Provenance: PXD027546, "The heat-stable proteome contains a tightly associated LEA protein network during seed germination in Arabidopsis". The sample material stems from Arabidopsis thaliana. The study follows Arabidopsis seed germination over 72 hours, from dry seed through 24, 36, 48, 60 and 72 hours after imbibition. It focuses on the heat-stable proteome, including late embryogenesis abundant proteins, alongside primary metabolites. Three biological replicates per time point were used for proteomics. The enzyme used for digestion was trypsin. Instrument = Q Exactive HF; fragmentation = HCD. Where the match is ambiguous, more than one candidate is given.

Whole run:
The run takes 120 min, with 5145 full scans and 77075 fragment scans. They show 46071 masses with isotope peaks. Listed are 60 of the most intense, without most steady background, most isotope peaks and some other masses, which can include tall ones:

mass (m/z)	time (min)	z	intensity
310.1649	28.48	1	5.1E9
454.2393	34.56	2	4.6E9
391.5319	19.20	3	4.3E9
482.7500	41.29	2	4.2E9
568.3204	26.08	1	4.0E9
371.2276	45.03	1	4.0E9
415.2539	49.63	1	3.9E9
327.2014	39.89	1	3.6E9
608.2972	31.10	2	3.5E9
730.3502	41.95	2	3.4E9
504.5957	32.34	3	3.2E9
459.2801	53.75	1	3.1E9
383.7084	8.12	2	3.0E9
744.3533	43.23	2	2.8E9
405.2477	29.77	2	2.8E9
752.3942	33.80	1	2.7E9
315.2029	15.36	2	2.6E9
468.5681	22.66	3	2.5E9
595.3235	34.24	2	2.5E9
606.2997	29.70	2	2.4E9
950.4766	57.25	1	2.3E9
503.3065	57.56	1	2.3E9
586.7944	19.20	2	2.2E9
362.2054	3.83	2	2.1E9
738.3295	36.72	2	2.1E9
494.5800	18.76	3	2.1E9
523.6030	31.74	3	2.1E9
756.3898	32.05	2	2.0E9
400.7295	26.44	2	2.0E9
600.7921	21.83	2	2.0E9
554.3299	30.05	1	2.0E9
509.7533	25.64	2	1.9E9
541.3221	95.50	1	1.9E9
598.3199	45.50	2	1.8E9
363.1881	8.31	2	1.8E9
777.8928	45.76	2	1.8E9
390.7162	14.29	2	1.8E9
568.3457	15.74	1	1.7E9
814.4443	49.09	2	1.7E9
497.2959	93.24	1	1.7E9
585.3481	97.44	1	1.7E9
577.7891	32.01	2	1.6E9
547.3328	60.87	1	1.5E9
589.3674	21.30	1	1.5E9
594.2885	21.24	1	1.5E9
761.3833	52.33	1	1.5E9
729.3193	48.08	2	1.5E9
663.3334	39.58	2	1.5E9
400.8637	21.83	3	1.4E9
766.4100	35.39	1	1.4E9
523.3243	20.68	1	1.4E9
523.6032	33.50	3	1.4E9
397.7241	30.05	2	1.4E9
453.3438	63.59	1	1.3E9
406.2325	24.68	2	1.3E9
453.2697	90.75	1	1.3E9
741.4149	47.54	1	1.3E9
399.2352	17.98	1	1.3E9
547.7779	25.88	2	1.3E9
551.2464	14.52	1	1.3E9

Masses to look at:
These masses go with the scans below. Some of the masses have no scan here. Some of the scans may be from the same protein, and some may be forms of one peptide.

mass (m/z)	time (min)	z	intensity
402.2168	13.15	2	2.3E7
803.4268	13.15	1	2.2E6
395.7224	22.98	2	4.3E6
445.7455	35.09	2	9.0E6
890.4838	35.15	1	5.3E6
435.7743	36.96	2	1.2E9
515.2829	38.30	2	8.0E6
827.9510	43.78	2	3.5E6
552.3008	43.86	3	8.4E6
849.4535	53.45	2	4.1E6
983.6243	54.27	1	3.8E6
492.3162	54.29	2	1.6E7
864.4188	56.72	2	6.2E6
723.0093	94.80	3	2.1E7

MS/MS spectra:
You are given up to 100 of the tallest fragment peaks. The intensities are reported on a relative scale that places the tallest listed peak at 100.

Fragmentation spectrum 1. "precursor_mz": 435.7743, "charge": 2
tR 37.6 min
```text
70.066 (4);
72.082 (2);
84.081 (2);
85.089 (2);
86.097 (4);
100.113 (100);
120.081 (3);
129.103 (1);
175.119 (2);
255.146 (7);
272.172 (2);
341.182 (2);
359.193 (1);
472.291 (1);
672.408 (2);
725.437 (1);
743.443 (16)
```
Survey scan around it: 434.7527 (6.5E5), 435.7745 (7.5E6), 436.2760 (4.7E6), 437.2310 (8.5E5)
Suggested sequence: VVLSVTPR (low, 55%); SLVVISPR (very low, 25%)
More than one peptide fits the precursor and some of the fragments.
Assigned peaks (best match): 70.066 [immonium P], 72.082 [immonium V], 86.097 [immonium L/I], 175.119 [y1], 255.146 [y2-NH3], 272.172 [y2], 472.291 [y4], 672.408 [y6]

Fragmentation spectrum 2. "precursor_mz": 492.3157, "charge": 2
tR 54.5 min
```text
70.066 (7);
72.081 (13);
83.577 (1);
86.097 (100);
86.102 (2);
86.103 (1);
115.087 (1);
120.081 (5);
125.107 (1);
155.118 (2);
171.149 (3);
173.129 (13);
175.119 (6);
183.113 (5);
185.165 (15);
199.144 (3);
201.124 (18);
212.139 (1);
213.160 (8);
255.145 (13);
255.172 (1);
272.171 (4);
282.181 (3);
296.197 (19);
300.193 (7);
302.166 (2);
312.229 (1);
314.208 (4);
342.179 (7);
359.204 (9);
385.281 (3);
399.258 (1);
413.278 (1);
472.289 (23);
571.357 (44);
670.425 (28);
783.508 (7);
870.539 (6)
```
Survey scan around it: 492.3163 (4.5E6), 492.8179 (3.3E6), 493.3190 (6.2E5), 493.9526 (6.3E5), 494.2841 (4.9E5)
Suggested sequence: LSLVVISPR (high, 99%)
Source protein: Early nodulin-like protein 14 (ENODL14, Q9SK27)
Assigned peaks: 70.066 [immonium P], 72.081 [immonium V], 86.097 [immonium L/I], 171.149 [internal VV-CO], 173.129 [a2], 175.119 [y1], 183.113 [b2-H2O], 185.165 [internal LV-CO], 199.144 [internal VV], 201.124 [b2], 213.160 [internal LV], 255.145 [y2-NH3], 272.171 [y2], 282.181 [internal SLV-H2O], 296.197 [b3-H2O], 300.193 [internal SLV], 312.229 [internal LVV], 314.208 [b3], 342.179 [y3-NH3], 359.204 [y3], 385.281 [a4], 399.258 [internal SLVV], 413.278 [b4], 472.289 [y4], 571.357 [y5], 670.425 [y6], 783.508 [y7], 870.539 [y8]

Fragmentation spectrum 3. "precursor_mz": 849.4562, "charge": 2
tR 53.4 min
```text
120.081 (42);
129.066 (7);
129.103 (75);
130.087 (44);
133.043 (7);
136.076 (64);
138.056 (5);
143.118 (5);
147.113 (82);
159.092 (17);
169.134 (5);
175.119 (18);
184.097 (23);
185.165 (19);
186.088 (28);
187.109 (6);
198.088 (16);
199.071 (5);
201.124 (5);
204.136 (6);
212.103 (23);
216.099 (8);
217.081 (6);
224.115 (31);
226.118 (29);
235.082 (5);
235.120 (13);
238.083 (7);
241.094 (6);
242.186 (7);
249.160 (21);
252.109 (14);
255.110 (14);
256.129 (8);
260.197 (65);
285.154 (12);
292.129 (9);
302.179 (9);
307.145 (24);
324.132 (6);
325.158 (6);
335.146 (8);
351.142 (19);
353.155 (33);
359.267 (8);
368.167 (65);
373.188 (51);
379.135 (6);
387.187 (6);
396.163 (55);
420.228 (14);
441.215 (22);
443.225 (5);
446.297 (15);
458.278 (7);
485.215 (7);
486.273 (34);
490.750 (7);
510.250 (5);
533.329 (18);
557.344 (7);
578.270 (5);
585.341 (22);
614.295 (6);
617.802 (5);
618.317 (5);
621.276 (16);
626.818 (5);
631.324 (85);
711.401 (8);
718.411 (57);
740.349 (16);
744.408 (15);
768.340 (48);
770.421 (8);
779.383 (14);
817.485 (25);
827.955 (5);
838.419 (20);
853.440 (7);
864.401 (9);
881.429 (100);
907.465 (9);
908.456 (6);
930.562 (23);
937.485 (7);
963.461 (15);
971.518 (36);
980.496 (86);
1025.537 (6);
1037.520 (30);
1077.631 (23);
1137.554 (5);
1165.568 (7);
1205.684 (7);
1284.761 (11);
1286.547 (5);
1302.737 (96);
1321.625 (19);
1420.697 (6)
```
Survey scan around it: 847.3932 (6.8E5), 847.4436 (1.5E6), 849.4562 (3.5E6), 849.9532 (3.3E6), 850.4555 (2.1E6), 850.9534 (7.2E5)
Suggested sequence: (carb)-TNHPQFLVGQSSVLK (medium, 70%)
Source protein: Vicilin-like seed storage protein At2g18540 (At2g18540, F4IQK5), if the peptide is right
Assigned peaks: 120.081 [immonium F], 129.103 [y1-H2O], 130.087 [y1-NH3], 147.113 [y1], 186.088 [internal GQ], 187.109 [internal SV], 198.088 [internal QS-H2O], 216.099 [internal QS], 224.115 [internal NH-CO], 226.118 [internal PQ], 235.120 [internal HP], 241.094 [b2-H2O], 242.186 [y2-H2O], 252.109 [internal NH], 260.197 [y2], 285.154 [internal VGQ], 359.267 [y3], 368.167 [a3], 373.188 [internal PQF], 379.135 [b3-NH3], 396.163 [b3], 441.215 [b7++], 446.297 [y4], 486.273 [internal PQFL], 490.750 [b8++], 510.250 [b9-H2O++], 533.329 [y5], 585.341 [internal PQFLV], 617.802 [b11-H2O++], 621.276 [b5], 711.401 [y13-H2O++], 718.411 [y7], 740.349 [a6], 768.340 [b6], 817.485 [y8], 864.401 [b7-NH3], 881.429 [b7], 930.562 [y9], 963.461 [b8-NH3], 980.496 [b8], 1037.520 [b9], 1077.631 [y10], 1165.568 [b10], 1205.684 [y11], 1302.737 [y12], 1321.625 [b12-H2O], 1420.697 [b13-H2O]

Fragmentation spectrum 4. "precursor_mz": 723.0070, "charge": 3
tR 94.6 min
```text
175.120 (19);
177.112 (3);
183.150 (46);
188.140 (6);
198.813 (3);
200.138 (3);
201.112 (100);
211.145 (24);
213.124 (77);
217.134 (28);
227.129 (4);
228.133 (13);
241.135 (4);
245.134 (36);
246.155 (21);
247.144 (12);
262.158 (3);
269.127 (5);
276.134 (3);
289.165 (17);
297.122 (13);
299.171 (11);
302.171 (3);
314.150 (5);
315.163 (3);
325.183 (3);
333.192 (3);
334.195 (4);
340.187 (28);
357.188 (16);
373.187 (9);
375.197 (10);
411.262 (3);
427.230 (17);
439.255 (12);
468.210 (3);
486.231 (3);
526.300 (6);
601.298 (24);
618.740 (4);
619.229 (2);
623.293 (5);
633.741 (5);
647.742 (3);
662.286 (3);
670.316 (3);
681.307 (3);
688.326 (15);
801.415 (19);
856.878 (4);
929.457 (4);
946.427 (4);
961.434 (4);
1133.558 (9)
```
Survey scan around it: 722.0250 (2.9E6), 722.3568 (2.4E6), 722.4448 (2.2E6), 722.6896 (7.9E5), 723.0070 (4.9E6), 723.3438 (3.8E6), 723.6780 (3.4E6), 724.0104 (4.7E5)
Suggested sequence: not identified

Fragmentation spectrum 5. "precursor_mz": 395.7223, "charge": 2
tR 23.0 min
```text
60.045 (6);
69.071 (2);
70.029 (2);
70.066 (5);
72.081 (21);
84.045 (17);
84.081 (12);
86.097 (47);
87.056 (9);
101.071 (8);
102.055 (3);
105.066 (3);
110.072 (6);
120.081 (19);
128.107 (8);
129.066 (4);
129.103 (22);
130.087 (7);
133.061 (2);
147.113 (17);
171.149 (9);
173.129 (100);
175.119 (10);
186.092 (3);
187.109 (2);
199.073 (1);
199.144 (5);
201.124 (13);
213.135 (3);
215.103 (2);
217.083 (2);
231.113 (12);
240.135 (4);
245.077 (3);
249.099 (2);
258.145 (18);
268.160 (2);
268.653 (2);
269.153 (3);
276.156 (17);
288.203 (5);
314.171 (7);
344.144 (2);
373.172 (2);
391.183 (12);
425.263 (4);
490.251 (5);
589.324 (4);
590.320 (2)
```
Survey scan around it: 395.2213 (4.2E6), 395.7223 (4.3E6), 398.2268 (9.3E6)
Suggested sequence: SIVVDEK as its M+1 isotope (high, 99%)
Source protein: Vicilin-like seed storage protein At2g18540 (At2g18540, F4IQK5)
Assigned peaks: 60.045 [a1], 72.081 [immonium V], 84.045 [immonium E-H2O], 84.081 [immonium K-NH3], 86.097 [immonium L/I], 102.055 [immonium E], 129.103 [y1-H2O], 130.087 [y1-NH3], 147.113 [y1], 171.149 [internal VV-CO], 173.129 [a2], 187.109 [internal VD-CO], 199.144 [internal VV], 201.124 [b2], 215.103 [internal VD], 217.083 [internal DE-CO], 245.077 [internal DE], 258.145 [y2-H2O], 276.156 [y2], 314.171 [internal VVD], 344.144 [internal VDE], 373.172 [y3-H2O], 391.183 [y3], 490.251 [y4], 589.324 [y5]

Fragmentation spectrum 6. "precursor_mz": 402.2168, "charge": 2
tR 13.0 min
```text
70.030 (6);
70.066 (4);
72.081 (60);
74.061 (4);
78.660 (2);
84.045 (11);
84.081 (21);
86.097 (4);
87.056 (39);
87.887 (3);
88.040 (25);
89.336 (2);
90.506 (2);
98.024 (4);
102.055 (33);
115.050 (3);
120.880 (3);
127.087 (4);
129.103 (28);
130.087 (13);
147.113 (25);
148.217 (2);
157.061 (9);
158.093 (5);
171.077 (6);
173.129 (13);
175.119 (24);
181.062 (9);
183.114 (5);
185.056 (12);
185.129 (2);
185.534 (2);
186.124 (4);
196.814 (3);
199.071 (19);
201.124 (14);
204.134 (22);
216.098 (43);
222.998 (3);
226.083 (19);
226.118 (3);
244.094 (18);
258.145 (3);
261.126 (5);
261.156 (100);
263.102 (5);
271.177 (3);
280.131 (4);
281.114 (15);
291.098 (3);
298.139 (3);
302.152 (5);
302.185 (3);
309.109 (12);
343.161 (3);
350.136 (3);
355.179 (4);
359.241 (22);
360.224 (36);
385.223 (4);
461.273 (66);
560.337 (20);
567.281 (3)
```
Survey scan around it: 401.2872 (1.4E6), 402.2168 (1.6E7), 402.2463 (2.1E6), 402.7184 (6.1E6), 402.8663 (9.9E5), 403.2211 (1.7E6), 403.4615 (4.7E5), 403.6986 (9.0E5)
Suggested sequence: NEVTVGGK (high, 99%)
Source protein: Early nodulin-like protein 14 (ENODL14, Q9SK27) (or a close relative)
Assigned peaks: 72.081 [immonium V], 74.061 [immonium T], 84.045 [immonium E-H2O], 84.081 [immonium K-NH3], 87.056 [a1], 102.055 [immonium E], 115.050 [internal GG], 129.103 [y1-H2O], 130.087 [y1-NH3], 147.113 [y1], 173.129 [internal VT-CO], 183.114 [internal VT-H2O], 186.124 [y2-H2O], 201.124 [internal VT], 204.134 [y2], 216.098 [a2], 226.083 [b2-H2O], 244.094 [b2], 258.145 [internal TVG], 261.156 [y3], 343.161 [b3], 360.224 [y4], 461.273 [y5], 560.337 [y6]

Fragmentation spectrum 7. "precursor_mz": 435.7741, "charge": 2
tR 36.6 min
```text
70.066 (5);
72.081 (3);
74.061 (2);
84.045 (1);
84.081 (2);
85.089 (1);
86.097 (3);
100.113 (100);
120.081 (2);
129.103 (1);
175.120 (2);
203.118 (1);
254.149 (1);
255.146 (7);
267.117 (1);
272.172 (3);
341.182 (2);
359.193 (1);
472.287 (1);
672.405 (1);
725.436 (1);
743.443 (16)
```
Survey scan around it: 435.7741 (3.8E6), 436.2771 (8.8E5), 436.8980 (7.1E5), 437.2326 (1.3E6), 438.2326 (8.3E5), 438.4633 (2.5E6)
Suggested sequence: VVLSVTPR (medium, 65%); SLVVISPR (very low, 20%)
More than one peptide fits the precursor and some of the fragments.
Assigned peaks (best match): 70.066 [immonium P], 72.081 [immonium V], 74.061 [immonium T], 86.097 [immonium L/I], 175.120 [y1], 255.146 [y2-NH3], 272.172 [y2], 472.287 [y4], 672.405 [y6]

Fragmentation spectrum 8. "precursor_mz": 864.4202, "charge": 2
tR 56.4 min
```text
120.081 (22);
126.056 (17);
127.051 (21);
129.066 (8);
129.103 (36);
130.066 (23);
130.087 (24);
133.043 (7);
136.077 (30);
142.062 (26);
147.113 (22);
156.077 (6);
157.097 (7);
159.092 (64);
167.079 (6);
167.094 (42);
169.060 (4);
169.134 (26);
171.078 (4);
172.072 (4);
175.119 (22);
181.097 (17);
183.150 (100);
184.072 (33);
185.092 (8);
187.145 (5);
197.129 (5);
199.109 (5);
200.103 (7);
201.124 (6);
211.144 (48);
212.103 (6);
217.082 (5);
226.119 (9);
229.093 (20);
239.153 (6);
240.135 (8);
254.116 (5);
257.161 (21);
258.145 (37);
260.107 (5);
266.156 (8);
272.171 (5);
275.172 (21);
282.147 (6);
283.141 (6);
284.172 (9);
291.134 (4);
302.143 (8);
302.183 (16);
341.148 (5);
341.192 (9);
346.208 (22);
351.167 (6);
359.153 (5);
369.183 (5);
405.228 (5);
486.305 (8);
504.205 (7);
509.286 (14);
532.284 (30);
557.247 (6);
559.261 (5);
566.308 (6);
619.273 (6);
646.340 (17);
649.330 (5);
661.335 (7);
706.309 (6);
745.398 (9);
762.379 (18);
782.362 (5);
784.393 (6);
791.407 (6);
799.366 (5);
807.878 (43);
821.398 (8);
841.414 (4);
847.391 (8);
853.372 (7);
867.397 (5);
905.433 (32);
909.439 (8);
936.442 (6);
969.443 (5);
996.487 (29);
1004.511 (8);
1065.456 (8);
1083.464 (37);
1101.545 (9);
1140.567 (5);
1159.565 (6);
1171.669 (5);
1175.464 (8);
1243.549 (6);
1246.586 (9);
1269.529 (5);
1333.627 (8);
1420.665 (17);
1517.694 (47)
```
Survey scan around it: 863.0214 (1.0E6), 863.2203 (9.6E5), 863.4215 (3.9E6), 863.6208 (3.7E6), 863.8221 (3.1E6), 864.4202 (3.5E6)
Suggested sequence: IPPSSSYSFTEWAQK (high, 99%)
Source protein: Early nodulin-like protein 14 (ENODL14, Q9SK27)
Assigned peaks: 120.081 [immonium F], 129.103 [y1-H2O], 130.087 [y1-NH3], 136.077 [immonium Y], 147.113 [y1], 157.097 [internal PS-CO], 159.092 [immonium W], 183.150 [a2], 185.092 [internal PS], 200.103 [internal AQ], 211.144 [b2], 257.161 [y2-H2O], 258.145 [y2-NH3], 275.172 [y2], 282.147 [internal PPS], 346.208 [y3], 532.284 [y4], 619.273 [internal PPSSSY], 661.335 [y5], 762.379 [y6], 799.366 [y14-NH3++], 807.878 [y14++], 909.439 [y7], 996.487 [y8], 1159.565 [y9], 1246.586 [y10], 1333.627 [y11], 1420.665 [y12], 1517.694 [y13]

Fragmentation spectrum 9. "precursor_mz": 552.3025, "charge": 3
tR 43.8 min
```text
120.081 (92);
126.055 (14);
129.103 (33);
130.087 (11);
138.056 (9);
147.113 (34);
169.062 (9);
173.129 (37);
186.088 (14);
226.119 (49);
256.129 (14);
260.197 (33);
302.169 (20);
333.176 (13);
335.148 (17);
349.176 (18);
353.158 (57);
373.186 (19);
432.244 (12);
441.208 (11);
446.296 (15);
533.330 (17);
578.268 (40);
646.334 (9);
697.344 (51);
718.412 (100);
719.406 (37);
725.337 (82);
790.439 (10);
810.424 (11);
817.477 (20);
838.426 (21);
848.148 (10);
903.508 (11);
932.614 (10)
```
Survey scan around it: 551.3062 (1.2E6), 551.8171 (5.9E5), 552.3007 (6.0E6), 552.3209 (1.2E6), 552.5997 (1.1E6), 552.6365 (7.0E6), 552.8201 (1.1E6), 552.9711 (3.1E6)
Suggested sequence: TNHPQFLVGQSSVLK (high, 99%)
Source protein: Vicilin-like seed storage protein At2g18540 (At2g18540, F4IQK5)
Assigned peaks: 120.081 [immonium F], 129.103 [y1-H2O], 130.087 [y1-NH3], 147.113 [y1], 186.088 [internal GQ], 226.119 [internal PQ], 260.197 [y2], 335.148 [b3-H2O], 353.158 [b3], 373.186 [internal PQF], 446.296 [y4], 533.330 [y5], 578.268 [b5], 697.344 [a6], 718.412 [y7], 725.337 [b6], 810.424 [a7], 817.477 [y8], 838.426 [b7]

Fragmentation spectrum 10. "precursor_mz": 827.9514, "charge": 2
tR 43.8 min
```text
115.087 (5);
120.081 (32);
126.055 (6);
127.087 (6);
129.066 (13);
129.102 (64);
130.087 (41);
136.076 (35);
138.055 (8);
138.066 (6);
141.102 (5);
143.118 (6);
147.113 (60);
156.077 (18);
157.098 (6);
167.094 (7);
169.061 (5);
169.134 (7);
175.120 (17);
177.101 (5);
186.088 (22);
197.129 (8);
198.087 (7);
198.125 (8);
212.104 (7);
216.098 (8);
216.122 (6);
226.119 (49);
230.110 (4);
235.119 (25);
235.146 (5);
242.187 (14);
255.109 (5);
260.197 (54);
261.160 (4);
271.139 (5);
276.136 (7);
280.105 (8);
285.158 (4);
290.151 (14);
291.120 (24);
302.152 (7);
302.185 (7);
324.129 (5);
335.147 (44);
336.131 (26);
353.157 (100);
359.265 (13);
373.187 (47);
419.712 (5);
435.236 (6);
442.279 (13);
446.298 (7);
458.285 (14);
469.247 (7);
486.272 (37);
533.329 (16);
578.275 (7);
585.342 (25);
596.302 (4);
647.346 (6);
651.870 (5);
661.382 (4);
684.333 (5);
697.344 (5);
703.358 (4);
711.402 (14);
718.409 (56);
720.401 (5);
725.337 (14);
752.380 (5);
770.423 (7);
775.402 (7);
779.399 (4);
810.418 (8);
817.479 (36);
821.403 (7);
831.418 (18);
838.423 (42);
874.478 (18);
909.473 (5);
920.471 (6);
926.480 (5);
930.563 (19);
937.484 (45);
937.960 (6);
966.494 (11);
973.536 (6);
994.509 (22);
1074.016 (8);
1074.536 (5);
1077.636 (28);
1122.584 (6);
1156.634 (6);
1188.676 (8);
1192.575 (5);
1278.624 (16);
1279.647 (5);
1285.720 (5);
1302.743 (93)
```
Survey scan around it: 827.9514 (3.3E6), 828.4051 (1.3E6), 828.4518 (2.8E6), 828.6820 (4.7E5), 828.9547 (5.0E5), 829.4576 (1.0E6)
The same neutral mass as scan 9, in a different charge state and at about the same time. Shared peaks include that scan's b6, b7, y1, y2, y4, y5, y7 and y8.
Suggested sequence: TNHPQFLVGQSSVLK (high, 99%)
Source protein: Vicilin-like seed storage protein At2g18540 (At2g18540, F4IQK5)
Assigned peaks: 120.081 [immonium F], 129.102 [y1-H2O], 130.087 [y1-NH3], 147.113 [y1], 157.098 [internal VG], 186.088 [internal GQ], 198.087 [b2-H2O], 198.125 [internal PQ-CO], 216.098 [b2], 226.119 [internal PQ], 235.119 [internal HP], 242.187 [y2-H2O], 260.197 [y2], 261.160 [internal FL], 276.136 [internal QF], 285.158 [internal VGQ], 335.147 [b3-H2O], 336.131 [b3-NH3], 353.157 [b3], 359.265 [y3], 373.187 [internal PQF], 419.712 [b7++], 446.298 [y4], 469.247 [b8++], 486.272 [internal PQFL], 533.329 [y5], 578.275 [b5], 585.342 [internal PQFLV], 596.302 [b11-H2O++], 651.870 [y12++], 661.382 [y6], 697.344 [a6], 711.402 [y13-H2O++], 718.409 [y7], 720.401 [y13++], 725.337 [b6], 817.479 [y8], 821.403 [b7-NH3], 838.423 [b7], 920.471 [b8-NH3], 930.563 [y9], 937.484 [b8], 994.509 [b9], 1077.636 [y10], 1188.676 [y11-NH3], 1192.575 [b11-NH3], 1278.624 [b12-H2O], 1285.720 [y12-NH3], 1302.743 [y12]

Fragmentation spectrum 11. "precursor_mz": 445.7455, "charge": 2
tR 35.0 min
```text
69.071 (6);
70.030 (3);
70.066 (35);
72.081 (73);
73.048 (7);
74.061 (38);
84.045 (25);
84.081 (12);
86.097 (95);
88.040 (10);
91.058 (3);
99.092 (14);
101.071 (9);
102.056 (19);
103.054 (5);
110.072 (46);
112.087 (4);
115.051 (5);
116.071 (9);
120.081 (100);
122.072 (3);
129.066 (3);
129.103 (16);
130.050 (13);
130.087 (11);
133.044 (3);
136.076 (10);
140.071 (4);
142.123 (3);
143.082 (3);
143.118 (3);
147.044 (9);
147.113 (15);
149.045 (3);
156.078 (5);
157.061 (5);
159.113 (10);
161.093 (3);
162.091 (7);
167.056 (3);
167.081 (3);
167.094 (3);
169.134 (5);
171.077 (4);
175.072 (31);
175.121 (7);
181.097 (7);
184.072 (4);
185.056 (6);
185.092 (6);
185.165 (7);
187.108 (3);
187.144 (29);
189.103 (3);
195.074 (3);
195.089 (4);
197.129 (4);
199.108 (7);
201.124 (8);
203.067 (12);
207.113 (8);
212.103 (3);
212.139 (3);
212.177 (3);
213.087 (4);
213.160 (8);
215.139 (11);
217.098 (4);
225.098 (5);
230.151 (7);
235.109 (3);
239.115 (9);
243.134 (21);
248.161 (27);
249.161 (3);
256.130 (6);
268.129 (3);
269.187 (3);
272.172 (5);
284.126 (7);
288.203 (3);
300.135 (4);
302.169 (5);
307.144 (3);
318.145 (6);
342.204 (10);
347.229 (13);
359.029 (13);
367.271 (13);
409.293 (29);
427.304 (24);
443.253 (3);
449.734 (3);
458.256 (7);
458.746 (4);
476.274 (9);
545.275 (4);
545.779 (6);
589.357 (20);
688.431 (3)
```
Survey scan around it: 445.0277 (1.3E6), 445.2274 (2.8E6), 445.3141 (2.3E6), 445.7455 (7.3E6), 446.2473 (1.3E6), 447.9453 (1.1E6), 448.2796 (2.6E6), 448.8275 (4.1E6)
Suggested sequence: DSVLEVTK (high, 99%)
Source protein: Early nodulin-like protein 14 (ENODL14, Q9SK27)
Assigned peaks: 72.081 [immonium V], 74.061 [immonium T], 84.045 [immonium E-H2O], 84.081 [immonium K-NH3], 86.097 [immonium L/I], 88.040 [a1], 102.056 [immonium E], 129.103 [y1-H2O], 130.087 [y1-NH3], 147.113 [y1], 175.072 [a2], 185.056 [b2-H2O], 203.067 [b2], 230.151 [y2-H2O], 248.161 [y2], 284.126 [b3-H2O], 342.204 [internal VLE], 347.229 [y3], 443.253 [internal LEVT], 476.274 [y4], 589.357 [y5], 688.431 [y6]

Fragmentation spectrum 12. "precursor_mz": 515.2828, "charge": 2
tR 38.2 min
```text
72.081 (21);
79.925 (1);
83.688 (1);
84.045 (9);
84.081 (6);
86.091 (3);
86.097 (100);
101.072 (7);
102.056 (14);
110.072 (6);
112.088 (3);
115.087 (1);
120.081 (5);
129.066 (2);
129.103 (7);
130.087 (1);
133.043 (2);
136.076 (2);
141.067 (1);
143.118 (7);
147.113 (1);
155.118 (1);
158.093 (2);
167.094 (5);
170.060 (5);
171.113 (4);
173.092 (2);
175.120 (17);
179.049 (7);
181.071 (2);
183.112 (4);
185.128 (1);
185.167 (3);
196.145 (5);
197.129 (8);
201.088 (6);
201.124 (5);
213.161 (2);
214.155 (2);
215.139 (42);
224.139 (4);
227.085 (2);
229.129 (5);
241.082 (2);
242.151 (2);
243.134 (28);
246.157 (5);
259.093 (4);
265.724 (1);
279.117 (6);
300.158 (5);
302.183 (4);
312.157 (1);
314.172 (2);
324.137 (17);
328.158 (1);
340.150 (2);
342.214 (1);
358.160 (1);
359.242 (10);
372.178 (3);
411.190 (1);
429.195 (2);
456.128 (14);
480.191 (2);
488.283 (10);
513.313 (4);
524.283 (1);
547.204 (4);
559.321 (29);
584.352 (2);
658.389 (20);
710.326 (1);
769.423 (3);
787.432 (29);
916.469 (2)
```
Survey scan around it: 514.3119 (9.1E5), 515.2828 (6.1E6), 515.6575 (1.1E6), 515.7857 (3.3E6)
Suggested sequence: LEEVAEIAR (high, 99%)
Source protein: 11-beta-hydroxysteroid dehydrogenase 1A (HSD1, P0DKC5)
Assigned peaks: 72.081 [immonium V], 84.045 [immonium E-H2O], 86.097 [immonium L/I], 102.056 [immonium E], 112.088 [immonium R-NH3], 143.118 [internal VA-CO], 158.093 [y1-NH3], 171.113 [internal VA], 173.092 [internal AE-CO], 175.120 [y1], 185.128 [internal IA], 201.088 [internal AE], 215.139 [a2], 229.129 [y2-NH3], 241.082 [internal EE-H2O], 243.134 [b2], 246.157 [y2], 259.093 [internal EE], 300.158 [internal EVA], 314.172 [internal AEI], 340.150 [internal EEV-H2O], 342.214 [y3-NH3], 358.160 [internal EEV], 359.242 [y3], 372.178 [b3], 488.283 [y4], 559.321 [y5], 658.389 [y6], 769.423 [y7-H2O], 787.432 [y7], 916.469 [y8]

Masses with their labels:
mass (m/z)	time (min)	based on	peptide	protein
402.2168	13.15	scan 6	NEVTVGGK	ENODL14 (or a close relative)
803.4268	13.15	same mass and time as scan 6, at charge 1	NEVTVGGK	ENODL14 (or a close relative)
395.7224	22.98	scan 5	SIVVDEK as its M+1 isotope	At2g18540
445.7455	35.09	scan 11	DSVLEVTK	ENODL14
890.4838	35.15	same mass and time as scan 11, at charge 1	DSVLEVTK	ENODL14
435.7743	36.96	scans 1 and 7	VVLSVTPR (uncertain)	-
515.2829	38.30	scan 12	LEEVAEIAR	HSD1
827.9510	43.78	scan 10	TNHPQFLVGQSSVLK	At2g18540
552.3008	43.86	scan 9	TNHPQFLVGQSSVLK	At2g18540
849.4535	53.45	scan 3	(carb)-TNHPQFLVGQSSVLK (uncertain)	At2g18540, if the peptide is right
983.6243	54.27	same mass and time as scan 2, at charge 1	LSLVVISPR	ENODL14
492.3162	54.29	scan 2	LSLVVISPR	ENODL14
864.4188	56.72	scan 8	IPPSSSYSFTEWAQK	ENODL14
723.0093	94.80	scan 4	unknown	-

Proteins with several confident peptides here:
- Scans 2, 6, 8 and 11: 4 peptides of Early nodulin-like protein 14 (ENODL14, Q9SK27). These scans cover residues 29-36, 42-56, 74-81 and 127-135 of its 182 residues. 1 of the peptides could also come from a close relative.
- Scans 5, 9 and 10: 2 peptides of Vicilin-like seed storage protein At2g18540 (At2g18540, F4IQK5). These scans cover residues 263-269 and 370-384 of its 707 residues. Scan 3 may belong here too.